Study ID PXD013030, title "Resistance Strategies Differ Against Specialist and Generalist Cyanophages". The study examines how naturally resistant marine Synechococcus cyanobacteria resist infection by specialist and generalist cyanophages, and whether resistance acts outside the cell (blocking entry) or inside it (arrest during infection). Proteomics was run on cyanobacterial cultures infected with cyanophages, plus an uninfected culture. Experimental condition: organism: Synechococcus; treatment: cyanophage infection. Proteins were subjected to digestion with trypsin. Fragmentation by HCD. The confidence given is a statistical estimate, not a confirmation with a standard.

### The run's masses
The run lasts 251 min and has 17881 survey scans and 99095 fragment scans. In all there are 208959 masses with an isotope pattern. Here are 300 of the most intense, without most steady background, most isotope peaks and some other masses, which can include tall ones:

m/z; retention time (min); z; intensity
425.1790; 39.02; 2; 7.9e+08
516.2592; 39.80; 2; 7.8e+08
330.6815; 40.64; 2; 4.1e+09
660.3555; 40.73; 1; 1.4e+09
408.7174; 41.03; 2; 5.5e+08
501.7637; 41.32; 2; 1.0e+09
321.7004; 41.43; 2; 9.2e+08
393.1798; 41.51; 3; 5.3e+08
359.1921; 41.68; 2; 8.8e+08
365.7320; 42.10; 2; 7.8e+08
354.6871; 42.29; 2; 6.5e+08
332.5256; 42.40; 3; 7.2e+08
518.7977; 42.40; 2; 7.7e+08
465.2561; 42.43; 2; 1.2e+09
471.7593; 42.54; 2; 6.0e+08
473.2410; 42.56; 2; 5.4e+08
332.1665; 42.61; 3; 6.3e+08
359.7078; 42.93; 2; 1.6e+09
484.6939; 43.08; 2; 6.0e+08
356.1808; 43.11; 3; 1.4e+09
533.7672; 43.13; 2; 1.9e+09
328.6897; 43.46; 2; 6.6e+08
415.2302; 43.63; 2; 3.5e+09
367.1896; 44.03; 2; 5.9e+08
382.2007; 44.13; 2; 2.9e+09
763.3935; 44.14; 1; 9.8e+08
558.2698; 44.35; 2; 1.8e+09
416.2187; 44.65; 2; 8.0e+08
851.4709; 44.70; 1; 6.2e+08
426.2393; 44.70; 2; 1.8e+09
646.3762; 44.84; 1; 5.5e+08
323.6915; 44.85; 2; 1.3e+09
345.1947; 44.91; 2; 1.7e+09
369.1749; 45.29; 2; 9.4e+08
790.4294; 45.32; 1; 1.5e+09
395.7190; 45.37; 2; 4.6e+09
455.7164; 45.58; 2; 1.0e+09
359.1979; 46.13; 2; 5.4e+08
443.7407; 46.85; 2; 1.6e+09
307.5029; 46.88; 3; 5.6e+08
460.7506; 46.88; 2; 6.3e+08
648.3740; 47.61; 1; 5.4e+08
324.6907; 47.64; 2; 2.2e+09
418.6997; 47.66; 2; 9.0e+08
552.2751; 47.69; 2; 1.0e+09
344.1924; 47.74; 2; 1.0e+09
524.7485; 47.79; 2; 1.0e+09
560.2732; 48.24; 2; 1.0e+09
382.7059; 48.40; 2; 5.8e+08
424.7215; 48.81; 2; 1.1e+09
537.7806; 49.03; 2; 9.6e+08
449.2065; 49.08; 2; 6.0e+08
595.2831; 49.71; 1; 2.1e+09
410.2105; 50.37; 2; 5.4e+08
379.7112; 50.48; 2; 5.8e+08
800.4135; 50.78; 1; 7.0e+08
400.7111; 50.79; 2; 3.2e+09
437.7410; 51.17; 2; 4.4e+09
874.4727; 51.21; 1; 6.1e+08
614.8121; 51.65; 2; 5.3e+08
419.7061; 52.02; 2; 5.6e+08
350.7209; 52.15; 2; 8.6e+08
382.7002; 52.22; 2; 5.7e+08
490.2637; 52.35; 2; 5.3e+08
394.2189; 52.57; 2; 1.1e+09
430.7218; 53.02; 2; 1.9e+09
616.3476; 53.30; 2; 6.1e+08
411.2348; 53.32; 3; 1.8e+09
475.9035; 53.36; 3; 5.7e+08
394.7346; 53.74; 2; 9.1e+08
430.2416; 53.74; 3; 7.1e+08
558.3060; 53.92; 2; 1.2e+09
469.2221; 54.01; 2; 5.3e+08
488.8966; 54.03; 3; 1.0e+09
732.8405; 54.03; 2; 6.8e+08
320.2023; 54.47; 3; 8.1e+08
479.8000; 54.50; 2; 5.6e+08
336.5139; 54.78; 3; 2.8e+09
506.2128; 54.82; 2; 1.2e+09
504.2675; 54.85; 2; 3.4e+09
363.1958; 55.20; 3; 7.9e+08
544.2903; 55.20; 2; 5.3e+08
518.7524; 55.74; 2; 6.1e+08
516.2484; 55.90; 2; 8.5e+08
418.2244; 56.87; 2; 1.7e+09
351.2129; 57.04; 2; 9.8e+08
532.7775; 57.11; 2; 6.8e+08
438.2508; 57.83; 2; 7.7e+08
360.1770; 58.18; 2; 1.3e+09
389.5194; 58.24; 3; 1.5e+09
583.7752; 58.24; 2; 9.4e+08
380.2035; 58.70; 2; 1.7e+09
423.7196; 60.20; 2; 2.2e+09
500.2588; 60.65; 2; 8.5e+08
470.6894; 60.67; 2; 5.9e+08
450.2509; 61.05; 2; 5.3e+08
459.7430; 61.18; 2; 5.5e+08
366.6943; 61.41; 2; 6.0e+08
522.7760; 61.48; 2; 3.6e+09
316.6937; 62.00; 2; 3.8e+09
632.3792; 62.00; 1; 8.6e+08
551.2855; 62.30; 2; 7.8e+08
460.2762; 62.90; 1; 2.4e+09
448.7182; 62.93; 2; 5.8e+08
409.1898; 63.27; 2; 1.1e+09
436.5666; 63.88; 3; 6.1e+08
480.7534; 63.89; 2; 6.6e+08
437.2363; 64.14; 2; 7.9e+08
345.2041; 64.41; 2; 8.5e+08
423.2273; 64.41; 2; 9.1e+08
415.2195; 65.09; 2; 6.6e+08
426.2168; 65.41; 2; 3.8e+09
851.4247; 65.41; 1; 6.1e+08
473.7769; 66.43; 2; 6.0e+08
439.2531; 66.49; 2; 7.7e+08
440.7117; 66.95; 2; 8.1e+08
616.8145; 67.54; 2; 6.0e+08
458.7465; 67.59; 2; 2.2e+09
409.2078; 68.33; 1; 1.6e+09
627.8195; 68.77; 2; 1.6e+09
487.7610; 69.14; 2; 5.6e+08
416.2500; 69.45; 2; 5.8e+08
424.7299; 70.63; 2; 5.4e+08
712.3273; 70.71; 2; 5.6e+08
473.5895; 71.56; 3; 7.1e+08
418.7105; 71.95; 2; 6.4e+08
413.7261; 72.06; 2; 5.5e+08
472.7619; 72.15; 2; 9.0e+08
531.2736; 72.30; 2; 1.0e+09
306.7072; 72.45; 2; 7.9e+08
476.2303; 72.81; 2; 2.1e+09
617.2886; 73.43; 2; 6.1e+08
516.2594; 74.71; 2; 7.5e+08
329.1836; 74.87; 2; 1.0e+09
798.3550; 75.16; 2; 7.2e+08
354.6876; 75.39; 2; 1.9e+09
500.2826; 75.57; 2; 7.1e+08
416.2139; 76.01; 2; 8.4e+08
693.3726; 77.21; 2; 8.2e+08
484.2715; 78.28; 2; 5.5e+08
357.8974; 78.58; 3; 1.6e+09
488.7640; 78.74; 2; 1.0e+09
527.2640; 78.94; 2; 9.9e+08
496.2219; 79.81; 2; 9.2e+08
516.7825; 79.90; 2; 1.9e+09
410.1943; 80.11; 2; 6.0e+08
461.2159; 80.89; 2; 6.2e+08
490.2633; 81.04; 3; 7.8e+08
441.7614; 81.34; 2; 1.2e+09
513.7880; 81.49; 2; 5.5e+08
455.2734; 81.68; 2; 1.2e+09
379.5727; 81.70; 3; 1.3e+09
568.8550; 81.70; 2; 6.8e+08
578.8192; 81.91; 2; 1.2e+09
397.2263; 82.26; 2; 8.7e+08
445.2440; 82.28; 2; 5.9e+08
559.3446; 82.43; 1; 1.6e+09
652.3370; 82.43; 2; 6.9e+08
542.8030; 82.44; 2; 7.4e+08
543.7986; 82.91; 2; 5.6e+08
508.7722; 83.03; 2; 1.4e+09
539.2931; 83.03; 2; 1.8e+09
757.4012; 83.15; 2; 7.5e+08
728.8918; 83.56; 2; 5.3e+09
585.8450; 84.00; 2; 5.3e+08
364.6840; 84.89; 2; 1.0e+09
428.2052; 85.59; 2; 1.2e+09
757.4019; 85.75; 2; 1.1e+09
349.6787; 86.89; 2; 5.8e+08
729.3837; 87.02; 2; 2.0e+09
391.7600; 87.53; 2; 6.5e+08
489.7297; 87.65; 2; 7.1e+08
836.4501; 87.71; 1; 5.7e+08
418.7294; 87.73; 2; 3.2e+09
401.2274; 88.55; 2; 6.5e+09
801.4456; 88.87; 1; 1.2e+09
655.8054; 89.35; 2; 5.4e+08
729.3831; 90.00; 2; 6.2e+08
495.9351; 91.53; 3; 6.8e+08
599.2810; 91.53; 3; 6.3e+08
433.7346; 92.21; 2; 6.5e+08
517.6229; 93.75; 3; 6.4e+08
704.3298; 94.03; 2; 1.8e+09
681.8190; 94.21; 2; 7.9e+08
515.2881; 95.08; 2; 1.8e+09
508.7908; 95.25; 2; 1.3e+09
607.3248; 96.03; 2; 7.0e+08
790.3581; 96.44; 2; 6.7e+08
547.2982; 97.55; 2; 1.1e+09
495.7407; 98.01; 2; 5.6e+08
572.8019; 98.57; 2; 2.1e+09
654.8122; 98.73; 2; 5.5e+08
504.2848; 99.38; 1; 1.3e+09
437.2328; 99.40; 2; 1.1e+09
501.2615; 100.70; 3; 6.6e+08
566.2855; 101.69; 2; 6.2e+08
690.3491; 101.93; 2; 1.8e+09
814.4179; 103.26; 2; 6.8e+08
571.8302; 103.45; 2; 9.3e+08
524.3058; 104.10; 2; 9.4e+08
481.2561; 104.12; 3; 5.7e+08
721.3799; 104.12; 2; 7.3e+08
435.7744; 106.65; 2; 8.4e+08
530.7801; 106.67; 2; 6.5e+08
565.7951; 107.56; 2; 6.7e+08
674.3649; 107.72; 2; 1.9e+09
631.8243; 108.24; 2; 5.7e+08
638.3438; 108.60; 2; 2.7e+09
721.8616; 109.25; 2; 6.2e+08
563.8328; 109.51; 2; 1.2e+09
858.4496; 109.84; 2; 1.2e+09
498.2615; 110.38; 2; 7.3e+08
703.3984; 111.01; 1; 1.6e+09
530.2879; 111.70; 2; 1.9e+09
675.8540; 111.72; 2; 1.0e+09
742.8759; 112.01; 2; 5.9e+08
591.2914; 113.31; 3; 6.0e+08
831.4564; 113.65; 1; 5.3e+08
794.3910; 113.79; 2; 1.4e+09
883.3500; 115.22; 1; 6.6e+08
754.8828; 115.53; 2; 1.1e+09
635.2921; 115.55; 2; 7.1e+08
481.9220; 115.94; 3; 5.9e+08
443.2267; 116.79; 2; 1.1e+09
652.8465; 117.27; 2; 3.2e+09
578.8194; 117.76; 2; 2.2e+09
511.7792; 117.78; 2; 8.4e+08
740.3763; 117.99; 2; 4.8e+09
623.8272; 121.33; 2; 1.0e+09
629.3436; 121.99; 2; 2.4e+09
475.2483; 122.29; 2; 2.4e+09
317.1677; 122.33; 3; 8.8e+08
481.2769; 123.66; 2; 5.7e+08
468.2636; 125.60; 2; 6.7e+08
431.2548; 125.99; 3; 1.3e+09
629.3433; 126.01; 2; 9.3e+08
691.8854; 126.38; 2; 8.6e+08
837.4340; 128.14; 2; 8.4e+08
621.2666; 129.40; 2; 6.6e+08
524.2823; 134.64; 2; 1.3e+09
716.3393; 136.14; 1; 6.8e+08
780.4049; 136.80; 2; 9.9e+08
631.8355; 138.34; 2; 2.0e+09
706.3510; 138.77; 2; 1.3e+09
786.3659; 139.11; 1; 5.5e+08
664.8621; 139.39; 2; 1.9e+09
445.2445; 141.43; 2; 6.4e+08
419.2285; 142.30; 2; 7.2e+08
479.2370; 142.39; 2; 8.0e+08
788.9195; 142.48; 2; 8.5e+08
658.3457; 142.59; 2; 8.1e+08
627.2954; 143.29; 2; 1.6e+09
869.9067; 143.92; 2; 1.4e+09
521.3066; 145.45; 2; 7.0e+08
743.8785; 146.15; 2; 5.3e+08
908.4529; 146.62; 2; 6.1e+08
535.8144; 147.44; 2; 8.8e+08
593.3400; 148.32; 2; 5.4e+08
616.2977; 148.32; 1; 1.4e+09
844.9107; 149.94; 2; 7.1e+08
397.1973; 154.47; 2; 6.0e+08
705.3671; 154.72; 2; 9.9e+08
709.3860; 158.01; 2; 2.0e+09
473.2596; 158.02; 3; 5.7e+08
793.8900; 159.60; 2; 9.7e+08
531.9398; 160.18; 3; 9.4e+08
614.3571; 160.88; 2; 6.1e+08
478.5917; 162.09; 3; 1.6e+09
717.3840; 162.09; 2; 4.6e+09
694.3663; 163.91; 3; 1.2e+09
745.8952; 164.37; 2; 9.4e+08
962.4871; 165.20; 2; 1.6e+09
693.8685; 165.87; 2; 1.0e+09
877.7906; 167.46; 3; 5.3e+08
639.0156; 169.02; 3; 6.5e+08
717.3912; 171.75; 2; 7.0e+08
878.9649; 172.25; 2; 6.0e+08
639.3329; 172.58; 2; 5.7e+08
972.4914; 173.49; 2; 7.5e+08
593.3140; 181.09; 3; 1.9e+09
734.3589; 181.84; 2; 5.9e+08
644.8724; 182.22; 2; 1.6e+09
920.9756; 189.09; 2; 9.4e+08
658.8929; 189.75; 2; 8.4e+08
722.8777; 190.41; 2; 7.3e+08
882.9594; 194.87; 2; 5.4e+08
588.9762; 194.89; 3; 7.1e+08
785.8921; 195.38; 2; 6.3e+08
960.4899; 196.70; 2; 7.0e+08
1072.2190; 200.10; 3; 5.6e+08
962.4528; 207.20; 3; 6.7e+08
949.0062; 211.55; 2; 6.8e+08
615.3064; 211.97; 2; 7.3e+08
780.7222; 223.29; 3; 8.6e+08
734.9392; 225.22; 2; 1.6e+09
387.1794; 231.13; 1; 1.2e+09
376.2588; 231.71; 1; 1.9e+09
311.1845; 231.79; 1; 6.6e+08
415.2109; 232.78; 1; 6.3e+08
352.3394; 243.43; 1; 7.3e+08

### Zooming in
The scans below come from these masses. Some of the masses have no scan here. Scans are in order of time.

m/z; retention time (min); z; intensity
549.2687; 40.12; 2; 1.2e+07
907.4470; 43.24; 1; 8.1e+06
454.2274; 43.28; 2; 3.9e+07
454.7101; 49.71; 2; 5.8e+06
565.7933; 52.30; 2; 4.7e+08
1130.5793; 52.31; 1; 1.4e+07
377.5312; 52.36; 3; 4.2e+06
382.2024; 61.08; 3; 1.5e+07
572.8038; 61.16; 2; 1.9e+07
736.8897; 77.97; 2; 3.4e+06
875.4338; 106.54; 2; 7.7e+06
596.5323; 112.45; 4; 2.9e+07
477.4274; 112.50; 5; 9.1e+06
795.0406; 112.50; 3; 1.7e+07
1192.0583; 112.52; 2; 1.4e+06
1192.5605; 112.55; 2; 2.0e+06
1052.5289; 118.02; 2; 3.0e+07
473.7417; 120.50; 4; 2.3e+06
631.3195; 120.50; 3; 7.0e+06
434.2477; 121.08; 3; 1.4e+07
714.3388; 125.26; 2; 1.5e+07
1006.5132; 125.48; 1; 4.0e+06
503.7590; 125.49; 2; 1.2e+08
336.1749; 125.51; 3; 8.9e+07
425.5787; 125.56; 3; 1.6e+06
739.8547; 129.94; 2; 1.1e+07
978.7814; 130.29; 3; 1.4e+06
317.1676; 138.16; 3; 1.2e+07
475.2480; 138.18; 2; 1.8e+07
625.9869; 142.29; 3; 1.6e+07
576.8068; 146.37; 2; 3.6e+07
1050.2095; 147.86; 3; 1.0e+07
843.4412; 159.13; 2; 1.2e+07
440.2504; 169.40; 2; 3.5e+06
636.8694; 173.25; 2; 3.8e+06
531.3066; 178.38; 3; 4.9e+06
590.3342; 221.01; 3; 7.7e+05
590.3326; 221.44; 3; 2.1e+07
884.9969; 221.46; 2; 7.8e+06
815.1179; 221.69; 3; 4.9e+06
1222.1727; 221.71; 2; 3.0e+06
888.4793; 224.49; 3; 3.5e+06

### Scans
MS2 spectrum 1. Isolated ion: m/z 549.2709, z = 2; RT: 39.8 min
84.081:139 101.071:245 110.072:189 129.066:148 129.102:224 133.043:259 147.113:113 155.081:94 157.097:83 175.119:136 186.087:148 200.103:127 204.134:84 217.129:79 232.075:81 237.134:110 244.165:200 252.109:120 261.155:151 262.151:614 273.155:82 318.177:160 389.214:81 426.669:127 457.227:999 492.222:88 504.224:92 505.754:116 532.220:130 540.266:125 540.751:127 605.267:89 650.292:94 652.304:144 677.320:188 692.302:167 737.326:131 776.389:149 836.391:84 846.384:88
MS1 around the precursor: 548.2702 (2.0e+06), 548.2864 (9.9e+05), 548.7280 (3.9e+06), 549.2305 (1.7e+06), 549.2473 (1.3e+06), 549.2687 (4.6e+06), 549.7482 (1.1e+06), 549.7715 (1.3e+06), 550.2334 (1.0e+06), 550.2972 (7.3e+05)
Best match: SPHVDK(cam)DSR
Match confidence: 0.45
Runners-up: SPHVD(cam)KDSR (prob. 0.15); SPHVDKD(cam)SR (prob. 0.15)
Annotation (top candidate): y7^2 = 457.227; y2 = 262.151; imm(H) = 110.072; y5 = 677.320; y6 = 776.389; y1 = 175.119; prec-17^2 = 540.751; prec-18^2 = 540.266; y8^2 = 505.754; internal HV = 237.134; b7 = 836.391; a2 = 157.097

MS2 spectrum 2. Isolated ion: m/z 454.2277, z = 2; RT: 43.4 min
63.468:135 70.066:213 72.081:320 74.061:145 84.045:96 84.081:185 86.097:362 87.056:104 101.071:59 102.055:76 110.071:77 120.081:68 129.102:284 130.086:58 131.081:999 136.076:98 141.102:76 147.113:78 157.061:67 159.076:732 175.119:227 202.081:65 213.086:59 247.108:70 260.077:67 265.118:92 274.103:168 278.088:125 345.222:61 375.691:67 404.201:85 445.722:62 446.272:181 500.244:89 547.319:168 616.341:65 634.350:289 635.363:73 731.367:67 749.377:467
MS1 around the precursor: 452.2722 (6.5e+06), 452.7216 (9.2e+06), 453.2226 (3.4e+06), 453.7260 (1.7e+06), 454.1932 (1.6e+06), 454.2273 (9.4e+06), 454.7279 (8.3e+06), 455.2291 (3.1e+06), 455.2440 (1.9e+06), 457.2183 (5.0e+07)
Best match: SADSTTAVR
Match confidence: 0.99
Runners-up: n/a
Annotation: a2 = 131.081; b2 = 159.076; y7 = 749.377; imm(V) = 72.081; y6 = 634.350; y1 = 175.119; y4 = 446.272; b3 = 274.103; y5 = 547.319; imm(T) = 74.061; y7-18 = 731.367; y6-18 = 616.341; y3 = 345.222

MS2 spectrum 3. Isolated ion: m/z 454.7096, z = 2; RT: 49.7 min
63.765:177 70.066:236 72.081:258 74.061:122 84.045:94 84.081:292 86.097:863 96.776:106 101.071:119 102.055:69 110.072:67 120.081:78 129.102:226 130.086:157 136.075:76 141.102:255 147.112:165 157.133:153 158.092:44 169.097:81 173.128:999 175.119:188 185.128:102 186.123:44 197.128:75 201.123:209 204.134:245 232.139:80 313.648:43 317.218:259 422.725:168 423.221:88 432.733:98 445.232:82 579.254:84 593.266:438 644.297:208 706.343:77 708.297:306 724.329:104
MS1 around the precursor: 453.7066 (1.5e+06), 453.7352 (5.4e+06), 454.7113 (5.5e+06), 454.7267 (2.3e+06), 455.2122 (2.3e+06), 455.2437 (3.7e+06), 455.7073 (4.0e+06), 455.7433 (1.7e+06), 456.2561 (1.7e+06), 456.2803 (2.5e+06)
Best match: SIEEM(ox)AGR
Match confidence: 0.99
Runners-up: n/a
Annotation: a2 = 173.128; imm(L/I) = 86.097; y6 = 708.297; b2 = 201.123; y6-64 = 644.297; y1 = 175.119; imm(E-18) = 84.045; y5 = 579.254; y2 = 232.139; imm(E) = 102.055; y1-17 = 158.092

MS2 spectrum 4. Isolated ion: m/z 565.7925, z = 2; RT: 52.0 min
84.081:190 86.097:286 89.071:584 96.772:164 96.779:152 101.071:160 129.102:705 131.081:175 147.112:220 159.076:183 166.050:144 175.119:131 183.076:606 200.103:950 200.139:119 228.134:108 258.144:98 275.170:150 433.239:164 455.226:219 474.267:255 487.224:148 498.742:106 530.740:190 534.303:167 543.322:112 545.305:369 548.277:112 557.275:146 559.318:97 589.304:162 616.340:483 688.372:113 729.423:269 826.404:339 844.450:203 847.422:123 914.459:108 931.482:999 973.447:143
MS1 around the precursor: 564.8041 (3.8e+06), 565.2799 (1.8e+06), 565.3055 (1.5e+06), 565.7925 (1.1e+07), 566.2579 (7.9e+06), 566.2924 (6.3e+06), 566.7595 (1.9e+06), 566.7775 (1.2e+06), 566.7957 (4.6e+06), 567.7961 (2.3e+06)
Best match: AQSDLAAAQQK
Match confidence: 0.99
Runners-up: n/a
Annotation: y9 = 931.482; b2 = 200.103; y1-18 = 129.102; b2-17 = 183.076; y6 = 616.340; y5 = 545.305; imm(L/I) = 86.097; y7 = 729.423; y4 = 474.267; y1 = 147.112; y8 = 844.450; imm(K-17) = 84.081; imm(Q) = 101.071; y2 = 275.170; prec-17^2 = 557.275; y9-17 = 914.459; y2-17 = 258.144

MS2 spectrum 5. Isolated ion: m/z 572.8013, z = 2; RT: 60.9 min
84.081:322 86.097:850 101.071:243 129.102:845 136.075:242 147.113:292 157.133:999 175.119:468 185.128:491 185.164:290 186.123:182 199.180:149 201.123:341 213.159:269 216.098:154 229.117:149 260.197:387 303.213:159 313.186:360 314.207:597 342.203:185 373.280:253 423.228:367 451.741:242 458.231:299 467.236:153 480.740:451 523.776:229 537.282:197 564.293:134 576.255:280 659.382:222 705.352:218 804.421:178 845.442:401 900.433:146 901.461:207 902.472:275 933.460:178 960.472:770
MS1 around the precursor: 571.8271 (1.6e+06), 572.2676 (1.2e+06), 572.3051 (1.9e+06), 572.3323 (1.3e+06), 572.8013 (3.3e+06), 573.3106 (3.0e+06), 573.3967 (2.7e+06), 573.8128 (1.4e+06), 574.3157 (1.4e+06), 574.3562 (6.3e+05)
Best match: ALDGEDIQKR
Match confidence: 0.99
Runners-up: n/a
Annotation: a2 = 157.133; imm(L/I) = 86.097; y8 = 960.472; b2 = 185.128; y1 = 175.119; y8^2 = 480.740; y7 = 845.442; y7^2 = 423.228; internal LD-28 = 201.123; imm(K-17) = 84.081; imm(Q) = 101.071; y5 = 659.382; y9^2 = 537.282; y2 = 303.213; internal LD = 229.117; prec-17^2 = 564.293
Likely co-fragmented peptide: VLEVKDEASR (2+), giving b2 = 213.159; b3 = 342.203; y6 = 705.352; y7 = 804.421; y8 = 933.460

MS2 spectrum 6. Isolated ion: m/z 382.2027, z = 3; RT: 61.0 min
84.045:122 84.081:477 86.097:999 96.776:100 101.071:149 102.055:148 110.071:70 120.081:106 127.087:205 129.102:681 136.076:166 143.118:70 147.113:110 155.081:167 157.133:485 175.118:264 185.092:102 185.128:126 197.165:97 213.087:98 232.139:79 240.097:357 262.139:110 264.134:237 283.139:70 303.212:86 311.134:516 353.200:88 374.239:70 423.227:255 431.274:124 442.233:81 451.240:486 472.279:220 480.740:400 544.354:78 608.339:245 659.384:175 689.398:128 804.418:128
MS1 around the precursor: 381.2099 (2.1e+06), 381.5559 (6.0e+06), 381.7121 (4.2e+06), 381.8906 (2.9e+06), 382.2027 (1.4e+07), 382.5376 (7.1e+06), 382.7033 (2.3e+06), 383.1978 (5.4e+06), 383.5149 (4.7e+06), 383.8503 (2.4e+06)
Same neutral mass as scan 5, in a different charge state and at about the same time. Recurring here: that scan's b2, y1, y2, y5, y7^2 and y8^2.
Best match: ALDGEDIQKR
Match confidence: 0.99
Runners-up: n/a
Annotation: imm(L/I) = 86.097; a2 = 157.133; imm(K-17) = 84.081; y8^2 = 480.740; y1 = 175.118; y7^2 = 423.227; y5 = 659.384; imm(Q) = 101.071; imm(E) = 102.055; b2 = 185.128; y3 = 431.274; imm(E-18) = 84.045; y2 = 303.212; y4 = 544.354

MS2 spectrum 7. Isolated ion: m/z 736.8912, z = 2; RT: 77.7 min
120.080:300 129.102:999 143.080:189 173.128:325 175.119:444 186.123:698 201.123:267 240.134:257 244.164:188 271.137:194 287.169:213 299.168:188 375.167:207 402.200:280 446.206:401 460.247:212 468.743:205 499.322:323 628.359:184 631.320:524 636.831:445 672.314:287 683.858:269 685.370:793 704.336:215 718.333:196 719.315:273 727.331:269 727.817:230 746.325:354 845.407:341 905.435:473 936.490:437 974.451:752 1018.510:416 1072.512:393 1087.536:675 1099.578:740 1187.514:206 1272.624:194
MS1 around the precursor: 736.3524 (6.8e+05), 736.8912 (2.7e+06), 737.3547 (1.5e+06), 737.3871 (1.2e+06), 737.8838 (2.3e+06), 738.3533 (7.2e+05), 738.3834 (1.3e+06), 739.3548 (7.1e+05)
Best match: TVGKLEVDGNPSTR
Match confidence: 0.99
Runners-up: n/a
Annotation: y9 = 974.451; y10 = 1087.536; y6 = 631.320; y12^2 = 636.831; y1 = 175.119; y8 = 845.407; a2 = 173.128; b5 = 499.322; b2 = 201.123; b3-18 = 240.134; y4 = 460.247; b6 = 628.359

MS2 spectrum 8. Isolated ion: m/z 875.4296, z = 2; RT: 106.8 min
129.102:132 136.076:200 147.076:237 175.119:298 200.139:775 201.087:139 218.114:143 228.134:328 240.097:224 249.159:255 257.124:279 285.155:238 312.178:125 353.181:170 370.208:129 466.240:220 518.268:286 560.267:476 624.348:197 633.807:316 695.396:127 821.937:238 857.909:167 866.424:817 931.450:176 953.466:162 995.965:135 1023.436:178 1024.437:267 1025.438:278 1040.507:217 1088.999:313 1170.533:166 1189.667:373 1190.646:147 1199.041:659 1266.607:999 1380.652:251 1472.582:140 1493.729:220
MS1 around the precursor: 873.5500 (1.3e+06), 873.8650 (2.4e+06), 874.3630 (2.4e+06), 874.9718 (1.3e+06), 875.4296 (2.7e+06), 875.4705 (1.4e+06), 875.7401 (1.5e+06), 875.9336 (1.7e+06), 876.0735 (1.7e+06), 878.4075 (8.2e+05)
Best match: QQLNPESEEAQALHR
Match confidence: 0.99
Runners-up: n/a
Annotation: y11 = 1266.607; prec-18^2 = 866.424; internal LN-28 = 200.139; internal LN = 228.134; y11^2 = 633.807; y1 = 175.119; b2 = 257.124; y12 = 1380.652; b2-17 = 240.097; b4-18 = 466.240; y13 = 1493.729; y9 = 1040.507; y5 = 624.348; b3-17 = 353.181; y8 = 953.466; internal EA = 201.087; b3 = 370.208; y6 = 695.396; y2 = 312.178

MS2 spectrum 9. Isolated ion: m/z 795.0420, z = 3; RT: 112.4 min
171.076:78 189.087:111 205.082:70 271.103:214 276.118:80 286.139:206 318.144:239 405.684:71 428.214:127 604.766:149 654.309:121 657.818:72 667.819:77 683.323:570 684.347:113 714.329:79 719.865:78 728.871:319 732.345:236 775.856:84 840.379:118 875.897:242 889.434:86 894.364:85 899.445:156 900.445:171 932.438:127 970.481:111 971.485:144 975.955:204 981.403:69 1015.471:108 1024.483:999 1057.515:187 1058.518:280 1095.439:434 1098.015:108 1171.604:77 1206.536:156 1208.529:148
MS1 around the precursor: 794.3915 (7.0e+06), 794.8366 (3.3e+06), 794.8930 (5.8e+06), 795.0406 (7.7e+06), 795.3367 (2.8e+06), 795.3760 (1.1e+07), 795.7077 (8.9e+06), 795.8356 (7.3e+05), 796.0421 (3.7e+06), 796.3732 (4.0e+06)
Best match: STFPSLAETDKPELSHDEKHD
Match confidence: 0.99
Runners-up: n/a
Annotation: y18^2 = 1024.483; y18^3 = 683.323; y15^2 = 875.897; b3-18 = 318.144; y19^3 = 732.345; y2 = 271.103; y17^2 = 975.955; y10 = 1206.536; y16^2 = 932.438; y14^2 = 840.379; b2 = 189.087; y18-18^2 = 1015.471; y19^2 = 1098.015; y13^2 = 775.856; b2-18 = 171.076; y11^2 = 667.819

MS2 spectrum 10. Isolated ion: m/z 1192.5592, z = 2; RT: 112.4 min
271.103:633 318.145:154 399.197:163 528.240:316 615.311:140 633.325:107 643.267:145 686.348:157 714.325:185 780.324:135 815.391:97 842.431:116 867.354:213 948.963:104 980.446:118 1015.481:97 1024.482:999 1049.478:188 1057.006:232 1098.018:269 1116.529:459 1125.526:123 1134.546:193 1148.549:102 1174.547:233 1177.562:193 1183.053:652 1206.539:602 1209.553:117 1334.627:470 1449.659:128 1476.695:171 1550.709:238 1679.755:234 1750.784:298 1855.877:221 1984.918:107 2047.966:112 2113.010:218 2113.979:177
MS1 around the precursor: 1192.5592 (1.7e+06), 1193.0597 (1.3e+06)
Best match: STFPSLAETDKPELSHDEKHD as its M+1 isotope
Match confidence: 0.99
Runners-up: n/a
Annotation: y18^2 = 1024.482; prec-18^2 = 1183.053; y2 = 271.103; y10 = 1206.539; y11 = 1334.627; b20-18^2 = 1116.529; y4 = 528.240; y15 = 1750.784; y19^2 = 1098.018; y13 = 1550.709; y14 = 1679.755; b19^2 = 1057.006; b17 = 1855.877; b19 = 2113.010; y7 = 867.354; b11 = 1177.562; b10 = 1049.478; y3 = 399.197; b7-18 = 686.348; b3-18 = 318.145; y5 = 643.267; b6-18 = 615.311; y6 = 780.324; y12 = 1449.659; b20^2 = 1125.526; y8 = 980.446; y18 = 2047.966; b6 = 633.325; b18 = 1984.918; y20^2 = 1148.549; b8-18 = 815.391; y18-18^2 = 1015.481

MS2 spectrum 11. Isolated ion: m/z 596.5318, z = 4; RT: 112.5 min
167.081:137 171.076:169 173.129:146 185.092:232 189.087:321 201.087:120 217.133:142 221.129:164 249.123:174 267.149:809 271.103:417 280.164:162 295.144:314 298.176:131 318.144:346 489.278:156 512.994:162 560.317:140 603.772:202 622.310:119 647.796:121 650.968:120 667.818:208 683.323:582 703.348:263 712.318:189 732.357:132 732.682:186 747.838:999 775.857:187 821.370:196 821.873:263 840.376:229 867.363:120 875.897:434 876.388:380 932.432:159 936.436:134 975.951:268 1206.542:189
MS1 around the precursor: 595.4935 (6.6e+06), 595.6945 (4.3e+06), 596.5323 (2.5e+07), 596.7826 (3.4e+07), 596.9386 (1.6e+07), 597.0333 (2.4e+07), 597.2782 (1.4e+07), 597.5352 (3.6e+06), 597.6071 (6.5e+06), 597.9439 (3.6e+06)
Same neutral mass as scan 9, at another charge and at about the same time. The peaks in common include scan 9's y10, y11^2, y13^2, y14^2, y15^2, y16^2, y17^2 and y18^3.
Best match: STFPSLAETDKPELSHDEKHD
Match confidence: 0.99
Runners-up: n/a
Annotation: y18^3 = 683.323; y15^2 = 875.897; y2 = 271.103; b3-18 = 318.144; b2 = 189.087; y17^2 = 975.951; internal PS = 185.092; y14^2 = 840.376; y11^2 = 667.818; y10^2 = 603.772; y10 = 1206.542; y13^2 = 775.857; internal TF = 249.123; b2-18 = 171.076; internal TF-28 = 221.129; internal PSL-18 = 280.164; y16^2 = 932.432; internal PS-18 = 167.081; internal PSL = 298.176; y7 = 867.363; internal AE = 201.087; y17^3 = 650.968

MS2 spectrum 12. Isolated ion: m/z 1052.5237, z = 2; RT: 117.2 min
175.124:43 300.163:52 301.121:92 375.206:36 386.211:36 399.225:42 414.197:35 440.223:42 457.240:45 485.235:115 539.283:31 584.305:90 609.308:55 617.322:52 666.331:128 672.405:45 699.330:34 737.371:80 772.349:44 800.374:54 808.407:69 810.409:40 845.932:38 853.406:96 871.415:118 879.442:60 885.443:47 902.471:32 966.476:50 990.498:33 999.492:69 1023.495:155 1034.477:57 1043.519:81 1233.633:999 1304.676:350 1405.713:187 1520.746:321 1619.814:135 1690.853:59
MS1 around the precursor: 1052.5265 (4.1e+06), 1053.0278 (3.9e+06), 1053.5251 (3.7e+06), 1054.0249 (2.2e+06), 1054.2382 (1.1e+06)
Best match: GQDLAVDTAPIGSAAAGPHAER
Match confidence: 0.99
Runners-up: n/a
Annotation: y13 = 1233.633; y14 = 1304.676; y16 = 1520.746; y15 = 1405.713; y11 = 1023.495; y17 = 1619.814; y6 = 666.331; b9 = 871.415; b5 = 485.235; b9-18 = 853.406; b6 = 584.305; prec-18^2 = 1043.519; y7 = 737.371; y8 = 808.407; y9 = 879.442; y18 = 1690.853; y5 = 609.308; b8 = 800.374; y13^2 = 617.322; y10 = 966.476; a5 = 457.240; internal DLAV = 399.225; y17^2 = 810.409; y18^2 = 845.932; b4 = 414.197; b7 = 699.330; y19^2 = 902.471

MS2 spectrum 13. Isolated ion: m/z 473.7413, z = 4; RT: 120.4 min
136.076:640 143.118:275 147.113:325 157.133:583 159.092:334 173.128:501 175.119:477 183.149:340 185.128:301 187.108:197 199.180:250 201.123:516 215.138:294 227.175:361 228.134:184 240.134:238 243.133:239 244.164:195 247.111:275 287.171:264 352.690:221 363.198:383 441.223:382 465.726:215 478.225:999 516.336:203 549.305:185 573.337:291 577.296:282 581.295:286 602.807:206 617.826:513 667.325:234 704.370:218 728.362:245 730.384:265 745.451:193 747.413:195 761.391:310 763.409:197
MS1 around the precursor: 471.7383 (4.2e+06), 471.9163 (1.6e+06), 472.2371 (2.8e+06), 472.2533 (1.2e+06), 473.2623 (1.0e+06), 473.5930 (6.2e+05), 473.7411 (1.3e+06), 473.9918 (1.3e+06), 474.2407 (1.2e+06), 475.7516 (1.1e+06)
Best match: EKPKGDSLLEM(ox)AVDTSR
Match confidence: 0.90
Runners-up: n/a
Annotation: y4 = 478.225; y1 = 175.119; y3 = 363.198; y5 = 577.296; b2-18 = 240.134

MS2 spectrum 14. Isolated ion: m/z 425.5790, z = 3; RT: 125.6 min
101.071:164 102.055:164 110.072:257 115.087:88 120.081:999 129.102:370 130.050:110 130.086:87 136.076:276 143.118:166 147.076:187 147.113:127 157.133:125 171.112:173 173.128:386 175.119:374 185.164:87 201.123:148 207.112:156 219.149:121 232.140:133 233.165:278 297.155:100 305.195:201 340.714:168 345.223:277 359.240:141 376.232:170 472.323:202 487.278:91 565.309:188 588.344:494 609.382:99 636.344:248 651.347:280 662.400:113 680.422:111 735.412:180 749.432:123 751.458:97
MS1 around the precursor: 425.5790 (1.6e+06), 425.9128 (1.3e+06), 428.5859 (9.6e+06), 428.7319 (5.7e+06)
Best match: VGQQLIADFKR
Match confidence: 0.90
Runners-up: n/a
Annotation: imm(F) = 120.081; y1 = 175.119; a2 = 129.102; y5 = 636.344; y4 = 565.309; imm(Q) = 101.071; y6 = 749.432; y8-17^2 = 487.278

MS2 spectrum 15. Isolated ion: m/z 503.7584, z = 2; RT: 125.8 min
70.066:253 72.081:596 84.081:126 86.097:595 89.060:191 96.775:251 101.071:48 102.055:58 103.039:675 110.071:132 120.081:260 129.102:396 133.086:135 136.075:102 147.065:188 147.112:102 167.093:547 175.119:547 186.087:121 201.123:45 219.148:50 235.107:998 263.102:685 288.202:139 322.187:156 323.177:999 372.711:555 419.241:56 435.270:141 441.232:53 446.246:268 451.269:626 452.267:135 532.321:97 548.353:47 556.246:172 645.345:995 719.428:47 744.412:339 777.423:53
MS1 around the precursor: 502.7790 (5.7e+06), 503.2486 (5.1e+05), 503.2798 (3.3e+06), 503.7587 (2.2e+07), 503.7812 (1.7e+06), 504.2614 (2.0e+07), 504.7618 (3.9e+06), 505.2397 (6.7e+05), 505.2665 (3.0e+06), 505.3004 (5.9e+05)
Best match: DFVH(cam)YLR
Match confidence: 0.90
Runners-up: n/a
Annotation: y4^2 = 323.177; a2 = 235.107; y4 = 645.345; b2 = 263.102; y3 = 451.269; imm(V) = 72.081; imm(L/I) = 86.097; y5^2 = 372.711; y1 = 175.119; y5 = 744.412; y6^2 = 446.246; imm(F) = 120.081; b4 = 556.246; y2 = 288.202; imm(H) = 110.071; imm(Y) = 136.075

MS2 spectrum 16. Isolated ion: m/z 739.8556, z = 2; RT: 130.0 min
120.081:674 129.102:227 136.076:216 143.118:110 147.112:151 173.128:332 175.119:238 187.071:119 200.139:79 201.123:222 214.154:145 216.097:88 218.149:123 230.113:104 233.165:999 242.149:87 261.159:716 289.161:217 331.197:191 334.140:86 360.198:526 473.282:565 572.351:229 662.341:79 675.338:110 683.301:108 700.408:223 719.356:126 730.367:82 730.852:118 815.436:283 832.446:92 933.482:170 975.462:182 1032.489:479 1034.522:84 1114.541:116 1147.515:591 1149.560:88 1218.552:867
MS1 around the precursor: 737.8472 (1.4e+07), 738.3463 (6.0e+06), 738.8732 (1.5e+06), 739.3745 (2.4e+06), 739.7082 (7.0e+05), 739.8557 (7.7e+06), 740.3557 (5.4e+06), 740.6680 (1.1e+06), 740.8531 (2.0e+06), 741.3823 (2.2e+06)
Best match: LFADGC(cam)DQVLANR
Match confidence: 0.99
Runners-up: n/a
Annotation: a2 = 233.165; y11 = 1218.552; b2 = 261.159; imm(F) = 120.081; y10 = 1147.515; y4 = 473.282; y3 = 360.198; y9 = 1032.489; y7 = 815.436; y1 = 175.119; y5 = 572.351; y6 = 700.408; y2 = 289.161; y8 = 975.462; internal AD = 187.071; prec-18^2 = 730.852; internal FAD = 334.140

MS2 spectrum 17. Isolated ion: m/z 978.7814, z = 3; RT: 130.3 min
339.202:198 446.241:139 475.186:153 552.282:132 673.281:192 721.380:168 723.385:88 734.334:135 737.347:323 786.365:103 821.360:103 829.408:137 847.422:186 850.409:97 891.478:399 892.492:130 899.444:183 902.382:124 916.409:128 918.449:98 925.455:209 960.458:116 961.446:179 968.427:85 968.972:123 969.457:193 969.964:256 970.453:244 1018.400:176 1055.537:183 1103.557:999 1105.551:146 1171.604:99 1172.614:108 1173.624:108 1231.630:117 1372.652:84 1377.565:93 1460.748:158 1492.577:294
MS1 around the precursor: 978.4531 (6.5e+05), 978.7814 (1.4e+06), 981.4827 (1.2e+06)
Best match: C(cam)C(cam)DKPATANPDFDPLQPDPATAAAPHR as its M+1 isotope
Match confidence: 0.90
Runners-up: n/a
Annotation: y11 = 1103.557; y9 = 891.478; b13 = 1492.577; internal PLQ = 339.202; b9 = 1018.400; y14^2 = 721.380; y9^2 = 446.241; y11^2 = 552.282; y12 = 1231.630; b12 = 1377.565; y7 = 723.385

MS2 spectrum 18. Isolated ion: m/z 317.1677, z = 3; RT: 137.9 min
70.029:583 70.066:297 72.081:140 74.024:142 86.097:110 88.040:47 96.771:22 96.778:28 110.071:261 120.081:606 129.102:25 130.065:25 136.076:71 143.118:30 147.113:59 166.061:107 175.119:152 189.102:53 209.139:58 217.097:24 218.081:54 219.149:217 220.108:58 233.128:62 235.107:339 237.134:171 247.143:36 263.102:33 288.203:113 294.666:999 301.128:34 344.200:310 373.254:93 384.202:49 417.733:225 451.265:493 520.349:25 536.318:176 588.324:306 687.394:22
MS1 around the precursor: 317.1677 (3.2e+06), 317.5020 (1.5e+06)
Against scan 15, the neutral mass is about 57.02 Da lighter. Recurring here: that scan's b2, y1, y2 and y3. Shifted by that mass, divided by the ion's charge: that scan's y4 to 588.324, y4^2 to 294.666, y5 to 687.394, y5^2 to 344.200, y6^2 to 417.733.
Best match: DFVHYLR
Match confidence: 0.99
Runners-up: n/a
Annotation: y4^2 = 294.666; imm(F) = 120.081; y3 = 451.265; a2 = 235.107; y5^2 = 344.200; y4 = 588.324; imm(H) = 110.071; y6^2 = 417.733; internal FV-28 = 219.149; internal VH = 237.134; y1 = 175.119; imm(V) = 72.081; y2 = 288.203; imm(L/I) = 86.097; imm(Y) = 136.076; internal VH-28 = 209.139; internal FVH = 384.202; a1 = 88.040; internal FV = 247.143; internal HY = 301.128; b2 = 263.102; y5 = 687.394

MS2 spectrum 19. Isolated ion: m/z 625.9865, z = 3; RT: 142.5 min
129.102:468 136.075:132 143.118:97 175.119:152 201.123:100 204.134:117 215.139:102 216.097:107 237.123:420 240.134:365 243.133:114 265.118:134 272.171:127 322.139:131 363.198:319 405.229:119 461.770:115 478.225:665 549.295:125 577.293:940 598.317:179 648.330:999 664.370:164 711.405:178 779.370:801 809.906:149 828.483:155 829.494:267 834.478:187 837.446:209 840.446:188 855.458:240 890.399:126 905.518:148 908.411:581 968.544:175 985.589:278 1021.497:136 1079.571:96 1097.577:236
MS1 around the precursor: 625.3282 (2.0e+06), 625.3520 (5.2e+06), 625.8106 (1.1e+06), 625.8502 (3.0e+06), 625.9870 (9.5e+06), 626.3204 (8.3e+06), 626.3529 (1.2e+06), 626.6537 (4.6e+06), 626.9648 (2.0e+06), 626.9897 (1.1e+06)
Against scan 13, the neutral mass is about 16.00 Da lighter. Shared peaks include scan 13's y1, y3, y4 and y5.
Best match: EKPKGDSLLEMAVDTSR
Match confidence: 0.99
Runners-up: n/a
Annotation: y6 = 648.330; y5 = 577.293; y7 = 779.370; y4 = 478.225; y8 = 908.411; b2-18 = 240.134; y3 = 363.198; b8 = 855.458; b10 = 1097.577; b8-18 = 837.446; internal PKGDSL = 598.317; b9 = 968.544; y1 = 175.119; y15^2 = 809.906; y9 = 1021.497; y8-18 = 890.399; b10^2 = 549.295; internal LE = 243.133; internal LE-28 = 215.139; internal SL = 201.123; b10-18 = 1079.571

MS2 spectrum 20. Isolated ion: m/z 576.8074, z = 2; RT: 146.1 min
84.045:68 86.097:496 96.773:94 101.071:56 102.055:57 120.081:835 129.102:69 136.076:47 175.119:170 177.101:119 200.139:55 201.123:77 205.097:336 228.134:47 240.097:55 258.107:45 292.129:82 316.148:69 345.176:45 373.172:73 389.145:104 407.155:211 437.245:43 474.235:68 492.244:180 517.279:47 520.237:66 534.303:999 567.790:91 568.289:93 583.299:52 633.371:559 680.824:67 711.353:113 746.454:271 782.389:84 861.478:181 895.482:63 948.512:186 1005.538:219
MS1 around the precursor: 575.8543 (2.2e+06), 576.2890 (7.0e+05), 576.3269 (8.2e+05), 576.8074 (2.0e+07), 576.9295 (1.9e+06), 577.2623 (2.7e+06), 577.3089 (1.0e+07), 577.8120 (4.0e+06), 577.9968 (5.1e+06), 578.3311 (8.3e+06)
Best match: FGSDIVPYVR
Match confidence: 0.99
Runners-up: n/a
Annotation: y4 = 534.303; imm(F) = 120.081; y5 = 633.371; imm(L/I) = 86.097; b2 = 205.097; y6 = 746.454; y9 = 1005.538; b4 = 407.155; y8 = 948.512; y7 = 861.478; a5 = 492.244; y1 = 175.119; a2 = 177.101; b4-18 = 389.145; prec-17^2 = 568.289; b3 = 292.129; internal GSDI = 373.172; internal SDI = 316.148; b5 = 520.237; y4-17 = 517.279; imm(Y) = 136.076; y3 = 437.245

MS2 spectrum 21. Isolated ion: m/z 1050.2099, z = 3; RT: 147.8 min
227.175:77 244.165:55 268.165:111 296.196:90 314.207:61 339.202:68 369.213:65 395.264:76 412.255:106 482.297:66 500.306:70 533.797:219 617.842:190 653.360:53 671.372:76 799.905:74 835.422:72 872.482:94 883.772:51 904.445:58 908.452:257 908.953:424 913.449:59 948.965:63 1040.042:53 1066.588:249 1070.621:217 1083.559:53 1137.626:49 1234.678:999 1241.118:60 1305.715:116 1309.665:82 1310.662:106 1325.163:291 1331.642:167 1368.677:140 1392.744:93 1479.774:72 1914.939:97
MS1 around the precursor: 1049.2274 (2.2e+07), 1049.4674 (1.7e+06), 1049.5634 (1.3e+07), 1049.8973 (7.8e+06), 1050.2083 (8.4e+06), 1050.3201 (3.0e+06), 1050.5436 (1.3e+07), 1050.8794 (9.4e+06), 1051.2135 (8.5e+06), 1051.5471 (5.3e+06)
Best match: unknown

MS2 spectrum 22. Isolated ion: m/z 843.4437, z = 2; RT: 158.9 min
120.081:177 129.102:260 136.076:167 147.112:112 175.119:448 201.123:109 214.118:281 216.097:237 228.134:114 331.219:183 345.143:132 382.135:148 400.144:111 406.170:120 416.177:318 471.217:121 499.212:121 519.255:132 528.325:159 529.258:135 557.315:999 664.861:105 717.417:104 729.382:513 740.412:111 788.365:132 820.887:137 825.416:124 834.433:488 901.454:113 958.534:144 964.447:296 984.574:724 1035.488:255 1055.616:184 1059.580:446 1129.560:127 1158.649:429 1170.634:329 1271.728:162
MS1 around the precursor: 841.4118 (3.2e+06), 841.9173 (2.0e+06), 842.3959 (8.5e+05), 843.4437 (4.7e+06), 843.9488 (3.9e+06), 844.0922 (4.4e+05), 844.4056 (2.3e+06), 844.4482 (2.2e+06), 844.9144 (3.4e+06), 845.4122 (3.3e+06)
Best match: QSGSGVDAPGISDIAALK
Match confidence: 0.90
Runners-up: n/a
Annotation: y10 = 984.574; prec-18^2 = 834.433; y12 = 1170.634; y1-18 = 129.102; b2 = 216.097; y11 = 1055.616; b6-17 = 499.212; y1 = 147.112; b5-17 = 400.144; y7 = 717.417

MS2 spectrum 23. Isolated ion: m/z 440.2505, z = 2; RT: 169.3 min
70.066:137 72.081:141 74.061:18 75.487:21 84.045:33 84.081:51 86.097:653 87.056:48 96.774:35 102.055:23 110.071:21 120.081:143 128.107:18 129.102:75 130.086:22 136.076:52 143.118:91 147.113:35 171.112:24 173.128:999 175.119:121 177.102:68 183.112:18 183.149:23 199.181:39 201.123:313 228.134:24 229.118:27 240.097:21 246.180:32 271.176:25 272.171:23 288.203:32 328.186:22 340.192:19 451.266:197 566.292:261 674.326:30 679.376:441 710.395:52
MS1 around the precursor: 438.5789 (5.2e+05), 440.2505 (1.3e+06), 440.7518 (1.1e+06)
Best match: SLLDYIR
Match confidence: 0.98
Runners-up: n/a
Annotation: a2 = 173.128; imm(L/I) = 86.097; y5 = 679.376; b2 = 201.123; y4 = 566.292; y3 = 451.266; y1 = 175.119; imm(Y) = 136.076; y2 = 288.203; internal LD = 229.118; y2-17 = 271.176; y5^2 = 340.192; b2-18 = 183.112

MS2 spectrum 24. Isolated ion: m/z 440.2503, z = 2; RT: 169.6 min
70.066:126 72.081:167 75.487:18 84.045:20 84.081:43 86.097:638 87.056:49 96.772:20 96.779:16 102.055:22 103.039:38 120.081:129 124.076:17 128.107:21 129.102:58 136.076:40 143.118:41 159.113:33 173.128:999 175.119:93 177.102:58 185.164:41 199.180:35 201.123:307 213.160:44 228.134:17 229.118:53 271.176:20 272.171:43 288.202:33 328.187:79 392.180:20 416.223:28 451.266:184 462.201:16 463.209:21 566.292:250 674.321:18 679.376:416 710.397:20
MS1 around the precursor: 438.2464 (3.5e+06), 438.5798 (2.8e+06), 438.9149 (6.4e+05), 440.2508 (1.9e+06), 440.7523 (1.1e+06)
Same precursor as scan 23 and at about the same time. The peaks in common include scan 23's b2, y1, y2, y3, y4 and y5.
Best match: SLLDYIR
Match confidence: 0.98
Runners-up: n/a
Annotation: a2 = 173.128; imm(L/I) = 86.097; y5 = 679.376; b2 = 201.123; y4 = 566.292; y3 = 451.266; y1 = 175.119; internal LD = 229.118; imm(Y) = 136.076; y2 = 288.202; y2-17 = 271.176; internal LDY = 392.180

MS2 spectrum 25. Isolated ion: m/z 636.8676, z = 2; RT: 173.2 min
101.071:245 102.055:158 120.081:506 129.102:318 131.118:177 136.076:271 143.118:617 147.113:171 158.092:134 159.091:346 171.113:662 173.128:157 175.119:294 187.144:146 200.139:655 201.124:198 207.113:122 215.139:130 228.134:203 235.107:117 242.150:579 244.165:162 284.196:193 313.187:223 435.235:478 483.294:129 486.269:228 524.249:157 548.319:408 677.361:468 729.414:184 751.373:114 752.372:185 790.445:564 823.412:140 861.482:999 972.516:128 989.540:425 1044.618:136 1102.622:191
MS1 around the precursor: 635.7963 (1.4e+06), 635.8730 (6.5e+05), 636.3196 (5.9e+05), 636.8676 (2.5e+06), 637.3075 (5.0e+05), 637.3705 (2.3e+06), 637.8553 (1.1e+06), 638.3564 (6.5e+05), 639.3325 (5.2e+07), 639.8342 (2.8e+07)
Best match: AVLQALELPYR
Match confidence: 0.99
Runners-up: n/a
Annotation: y7 = 861.482; b2 = 171.113; a2 = 143.118; internal LQ = 242.150; y6 = 790.445; y3 = 435.235; y5 = 677.361; y8 = 989.540; y4 = 548.319; y1 = 175.119; imm(Y) = 136.076; imm(Q) = 101.071; y8-18^2 = 486.269; internal LQA = 313.187; b3 = 284.196; y9 = 1102.622; imm(E) = 102.055; y1-17 = 158.092; b5 = 483.294; y8-17 = 972.516

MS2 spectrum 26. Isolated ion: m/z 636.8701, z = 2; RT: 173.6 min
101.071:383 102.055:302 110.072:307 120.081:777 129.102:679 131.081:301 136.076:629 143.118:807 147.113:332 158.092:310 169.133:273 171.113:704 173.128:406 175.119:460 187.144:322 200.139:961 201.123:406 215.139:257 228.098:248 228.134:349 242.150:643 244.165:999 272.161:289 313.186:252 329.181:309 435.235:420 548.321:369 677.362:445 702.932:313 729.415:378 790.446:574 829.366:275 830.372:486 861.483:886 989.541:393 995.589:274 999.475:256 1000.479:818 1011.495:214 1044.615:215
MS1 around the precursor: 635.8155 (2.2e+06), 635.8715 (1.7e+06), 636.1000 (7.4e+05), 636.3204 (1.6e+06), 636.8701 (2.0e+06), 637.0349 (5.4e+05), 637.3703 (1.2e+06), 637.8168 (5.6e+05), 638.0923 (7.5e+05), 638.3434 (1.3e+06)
The same precursor as scan 25 and at about the same time. Shared peaks include that scan's b2, y1, y3, y4, y5, y6, y7 and y8.
Best match: AVLQALELPYR
Match confidence: 0.99
Runners-up: n/a
Annotation: y7 = 861.483; a2 = 143.118; b2 = 171.113; imm(Y) = 136.076; y6 = 790.446; y1 = 175.119; y5 = 677.362; y3 = 435.235; y8 = 989.541; imm(Q) = 101.071; y4 = 548.321; y1-17 = 158.092; imm(E) = 102.055; internal LQA = 313.186

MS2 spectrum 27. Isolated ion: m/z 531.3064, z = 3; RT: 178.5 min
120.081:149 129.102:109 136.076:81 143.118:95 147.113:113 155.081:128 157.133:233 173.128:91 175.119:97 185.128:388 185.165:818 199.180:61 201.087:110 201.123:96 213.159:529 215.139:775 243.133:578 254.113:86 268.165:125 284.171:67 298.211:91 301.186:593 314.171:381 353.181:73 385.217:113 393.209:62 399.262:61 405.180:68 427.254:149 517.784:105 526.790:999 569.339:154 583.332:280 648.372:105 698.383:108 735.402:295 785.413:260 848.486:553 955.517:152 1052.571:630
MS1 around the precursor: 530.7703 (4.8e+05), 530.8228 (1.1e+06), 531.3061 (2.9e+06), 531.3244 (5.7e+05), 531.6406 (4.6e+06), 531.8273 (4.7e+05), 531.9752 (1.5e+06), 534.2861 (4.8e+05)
Best match: LEAILPGLSEAITHK
Match confidence: 0.99
Runners-up: n/a
Annotation: y10^2 = 526.790; a2 = 215.139; y10 = 1052.571; b2 = 243.133; internal AI = 185.128; b3 = 314.171; y11^2 = 583.332; y7 = 785.413; internal AI-28 = 157.133; y5 = 569.339; y9 = 955.517; b4 = 427.254; internal PG = 155.081; internal LPG = 268.165; y1 = 147.113; y3 = 385.217; internal EA = 201.087; y1-18 = 129.102; y6 = 698.383; y10-18^2 = 517.784; internal LS = 201.123; internal LS-28 = 173.128; internal AIL = 298.211; y2 = 284.171; y7^2 = 393.209; a4 = 399.262

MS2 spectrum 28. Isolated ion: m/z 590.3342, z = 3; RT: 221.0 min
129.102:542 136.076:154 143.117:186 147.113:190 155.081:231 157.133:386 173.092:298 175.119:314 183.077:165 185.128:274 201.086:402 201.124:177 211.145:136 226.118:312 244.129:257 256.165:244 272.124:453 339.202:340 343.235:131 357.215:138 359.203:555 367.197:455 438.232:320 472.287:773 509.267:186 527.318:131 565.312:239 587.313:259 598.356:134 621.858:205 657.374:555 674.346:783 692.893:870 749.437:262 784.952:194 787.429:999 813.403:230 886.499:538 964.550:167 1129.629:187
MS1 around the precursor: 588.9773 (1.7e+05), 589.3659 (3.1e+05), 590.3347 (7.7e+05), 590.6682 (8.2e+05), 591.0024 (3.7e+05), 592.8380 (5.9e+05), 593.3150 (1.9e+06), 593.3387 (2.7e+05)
Best match: EAALAAIDKVLSDLPSR
Match confidence: 0.99
Runners-up: n/a
Annotation: y7 = 787.429; y13^2 = 692.893; y6 = 674.346; y4 = 472.287; y12^2 = 657.374; y3 = 359.203; y8 = 886.499; b4-18 = 367.197; b3 = 272.124; b2 = 201.086; internal AL-28 = 157.133; b5-18 = 438.232; y1 = 175.119; a2 = 173.092; internal AL = 185.128; y14^2 = 749.437; y5 = 587.313; a3 = 244.129; internal AAL = 256.165; y10^2 = 565.312; y11^2 = 621.858; y15^2 = 784.952; y10 = 1129.629; b6-18 = 509.267; internal LS = 201.124; b10-18 = 964.550; b2-18 = 183.077; internal IDK = 357.215; internal LP = 211.145

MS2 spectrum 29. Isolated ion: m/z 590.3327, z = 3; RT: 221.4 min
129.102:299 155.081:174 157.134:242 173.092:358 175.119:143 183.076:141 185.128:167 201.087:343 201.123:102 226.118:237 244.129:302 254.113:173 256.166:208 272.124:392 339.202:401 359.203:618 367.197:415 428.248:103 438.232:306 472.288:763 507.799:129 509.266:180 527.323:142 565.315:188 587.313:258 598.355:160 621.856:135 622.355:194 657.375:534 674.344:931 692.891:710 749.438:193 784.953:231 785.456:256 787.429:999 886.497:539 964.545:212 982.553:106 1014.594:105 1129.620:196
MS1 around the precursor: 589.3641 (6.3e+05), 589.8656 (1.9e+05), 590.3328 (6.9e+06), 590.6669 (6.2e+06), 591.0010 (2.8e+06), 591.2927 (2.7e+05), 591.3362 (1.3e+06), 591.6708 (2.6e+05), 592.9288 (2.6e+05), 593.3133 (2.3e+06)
The same precursor as scan 28 and at about the same time. Shared peaks include scan 28's y8, y10, y10^2, y11^2, y12^2, y13^2, y14^2 and y15^2.
Best match: EAALAAIDKVLSDLPSR
Match confidence: 0.99
Runners-up: n/a
Annotation: y7 = 787.429; y6 = 674.344; y4 = 472.288; y13^2 = 692.891; y3 = 359.203; y8 = 886.497; y12^2 = 657.375; b4-18 = 367.197; b3 = 272.124; a2 = 173.092; b2 = 201.087; b5-18 = 438.232; a3 = 244.129; y5 = 587.313; y15^2+i = 785.456; internal AL-28 = 157.134; y15^2 = 784.953; b10-18 = 964.545; internal AAL = 256.166; y10 = 1129.620; b7-18 = 622.355; y14^2 = 749.438; y10^2 = 565.315; b3-18 = 254.113; internal AL = 185.128; y1 = 175.119; b2-18 = 183.076; y11^2 = 621.856; y9^2 = 507.799; b10 = 982.553; y9 = 1014.594; internal AIDK = 428.248; internal LS = 201.123

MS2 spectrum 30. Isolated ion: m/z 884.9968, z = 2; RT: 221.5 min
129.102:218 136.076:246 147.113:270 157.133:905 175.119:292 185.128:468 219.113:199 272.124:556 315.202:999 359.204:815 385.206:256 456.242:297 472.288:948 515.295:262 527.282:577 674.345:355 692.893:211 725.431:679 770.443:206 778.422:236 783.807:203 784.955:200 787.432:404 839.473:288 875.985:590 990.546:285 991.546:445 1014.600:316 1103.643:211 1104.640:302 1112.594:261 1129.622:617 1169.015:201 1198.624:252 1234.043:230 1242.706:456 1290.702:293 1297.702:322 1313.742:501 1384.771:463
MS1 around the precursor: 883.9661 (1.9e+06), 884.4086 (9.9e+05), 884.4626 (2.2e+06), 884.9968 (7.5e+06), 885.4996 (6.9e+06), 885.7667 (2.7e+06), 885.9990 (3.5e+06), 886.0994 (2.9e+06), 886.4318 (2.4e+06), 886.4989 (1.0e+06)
The same neutral mass as scan 28, in a different charge state and at about the same time. Shared peaks include that scan's y1, y3, y4, y6, y7, y10, y13^2 and y15^2.
Best match: EAALAAIDKVLSDLPSR
Match confidence: 0.99
Runners-up: n/a
Annotation: y4 = 472.288; internal AL-28 = 157.133; y3 = 359.204; y10 = 1129.622; prec-18^2 = 875.985; b6 = 527.282; b3 = 272.124; y12 = 1313.742; internal AL = 185.128; y13 = 1384.771; y11 = 1242.706; y7 = 787.432; y6 = 674.345; b13 = 1297.702; y9 = 1014.600; b5 = 456.242; y1 = 175.119; y10-17 = 1112.594; b4 = 385.206; y13^2 = 692.893; y15^2 = 784.955

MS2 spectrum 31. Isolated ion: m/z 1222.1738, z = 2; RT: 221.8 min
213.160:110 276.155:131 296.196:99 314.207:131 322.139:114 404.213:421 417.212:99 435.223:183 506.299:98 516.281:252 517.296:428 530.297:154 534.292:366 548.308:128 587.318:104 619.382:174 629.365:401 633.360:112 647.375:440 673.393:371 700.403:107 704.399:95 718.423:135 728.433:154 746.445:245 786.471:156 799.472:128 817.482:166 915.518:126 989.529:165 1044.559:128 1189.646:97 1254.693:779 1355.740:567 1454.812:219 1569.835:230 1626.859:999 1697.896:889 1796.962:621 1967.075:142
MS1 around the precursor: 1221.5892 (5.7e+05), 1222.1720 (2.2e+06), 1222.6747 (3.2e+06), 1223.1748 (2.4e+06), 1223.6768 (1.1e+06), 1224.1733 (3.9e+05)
Best match: LVTYGIVAGDVTPIEEIGVIGAKE
Match confidence: 0.99
Runners-up: n/a
Annotation: y16 = 1626.859; y17 = 1697.896; y12 = 1254.693; y18 = 1796.962; y13 = 1355.740; b6 = 647.375; y5 = 517.296; y4 = 404.213; b6-18 = 629.365; y7 = 673.393; b5 = 534.292; b5-18 = 516.281; b7 = 746.445; y15 = 1569.835; y14 = 1454.812; internal TYGI = 435.223; a6 = 619.382; b8 = 817.482; b10 = 989.529; y8 = 786.471; b7-18 = 728.433; y20 = 1967.075; y2 = 276.155; b3 = 314.207; y10 = 1044.559; b8-18 = 799.472; y9 = 915.518; internal TYG = 322.139; b2 = 213.160; b3-18 = 296.196; a5 = 506.299; b12 = 1189.646

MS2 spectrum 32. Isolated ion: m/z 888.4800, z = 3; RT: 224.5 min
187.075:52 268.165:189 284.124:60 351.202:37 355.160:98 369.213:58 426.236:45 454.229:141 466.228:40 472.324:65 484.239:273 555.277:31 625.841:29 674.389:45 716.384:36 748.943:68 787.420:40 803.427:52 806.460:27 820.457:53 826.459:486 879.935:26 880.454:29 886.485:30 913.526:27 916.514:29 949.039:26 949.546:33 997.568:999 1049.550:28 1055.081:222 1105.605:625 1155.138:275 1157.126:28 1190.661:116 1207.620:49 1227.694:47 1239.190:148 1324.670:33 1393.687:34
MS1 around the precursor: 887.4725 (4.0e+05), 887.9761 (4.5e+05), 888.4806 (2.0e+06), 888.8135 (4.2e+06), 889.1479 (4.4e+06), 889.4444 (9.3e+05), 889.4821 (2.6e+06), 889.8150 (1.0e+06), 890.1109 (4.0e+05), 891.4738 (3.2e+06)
Best match: GEPAVTDPATLDRLPTLLESDLLAR
Match confidence: 0.99
Runners-up: n/a
Annotation: y18^2 = 997.568; y20^2 = 1105.605; y23^3 = 826.459; y21^2 = 1155.138; internal PAVTD = 484.239; y19^2 = 1055.081; internal PAV = 268.165; y23^2 = 1239.190; b5 = 454.229; y22^2 = 1190.661; b4 = 355.160; y13^2 = 748.943; y4 = 472.324; b3 = 284.124; internal PAVT = 369.213; b2 = 187.075; y7 = 803.427; y11 = 1227.694; a5 = 426.236; y6 = 674.389; y17^2+i = 949.546; b6 = 555.277; y8 = 916.514; y14^2 = 806.460; y16^2 = 913.526; y17^2 = 949.039

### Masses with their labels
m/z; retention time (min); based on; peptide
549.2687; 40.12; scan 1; SPHVDK(cam)DSR (only a guess)
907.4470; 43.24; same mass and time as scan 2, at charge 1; SADSTTAVR
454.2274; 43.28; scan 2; SADSTTAVR
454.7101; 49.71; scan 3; SIEEM(ox)AGR
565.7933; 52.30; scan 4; AQSDLAAAQQK
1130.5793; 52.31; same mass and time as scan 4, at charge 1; AQSDLAAAQQK
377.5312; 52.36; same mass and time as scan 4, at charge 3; AQSDLAAAQQK
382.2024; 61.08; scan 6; ALDGEDIQKR
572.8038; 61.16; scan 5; ALDGEDIQKR
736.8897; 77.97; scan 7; TVGKLEVDGNPSTR
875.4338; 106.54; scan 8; QQLNPESEEAQALHR
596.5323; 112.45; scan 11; STFPSLAETDKPELSHDEKHD
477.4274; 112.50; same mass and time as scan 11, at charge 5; STFPSLAETDKPELSHDEKHD
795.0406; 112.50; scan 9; STFPSLAETDKPELSHDEKHD
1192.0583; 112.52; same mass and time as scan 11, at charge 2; STFPSLAETDKPELSHDEKHD
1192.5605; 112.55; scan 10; STFPSLAETDKPELSHDEKHD as its M+1 isotope
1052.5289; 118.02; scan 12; GQDLAVDTAPIGSAAAGPHAER
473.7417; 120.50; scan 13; EKPKGDSLLEM(ox)AVDTSR
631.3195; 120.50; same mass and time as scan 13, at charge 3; EKPKGDSLLEM(ox)AVDTSR
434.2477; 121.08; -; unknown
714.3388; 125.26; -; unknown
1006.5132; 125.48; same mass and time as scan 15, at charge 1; DFVH(cam)YLR
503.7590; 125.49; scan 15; DFVH(cam)YLR
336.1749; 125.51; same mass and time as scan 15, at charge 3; DFVH(cam)YLR
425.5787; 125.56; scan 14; VGQQLIADFKR
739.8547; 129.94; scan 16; LFADGC(cam)DQVLANR
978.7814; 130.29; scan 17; C(cam)C(cam)DKPATANPDFDPLQPDPATAAAPHR as its M+1 isotope
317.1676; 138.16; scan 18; DFVHYLR
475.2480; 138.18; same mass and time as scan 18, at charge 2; DFVHYLR
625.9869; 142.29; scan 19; EKPKGDSLLEMAVDTSR
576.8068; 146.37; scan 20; FGSDIVPYVR
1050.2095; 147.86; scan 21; unknown
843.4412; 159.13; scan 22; QSGSGVDAPGISDIAALK
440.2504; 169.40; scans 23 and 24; SLLDYIR
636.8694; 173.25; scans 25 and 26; AVLQALELPYR
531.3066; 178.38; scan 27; LEAILPGLSEAITHK
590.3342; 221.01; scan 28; EAALAAIDKVLSDLPSR
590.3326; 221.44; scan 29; EAALAAIDKVLSDLPSR
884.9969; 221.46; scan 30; EAALAAIDKVLSDLPSR
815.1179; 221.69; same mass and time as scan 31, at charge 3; LVTYGIVAGDVTPIEEIGVIGAKE
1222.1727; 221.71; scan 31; LVTYGIVAGDVTPIEEIGVIGAKE
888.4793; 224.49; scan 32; GEPAVTDPATLDRLPTLLESDLLAR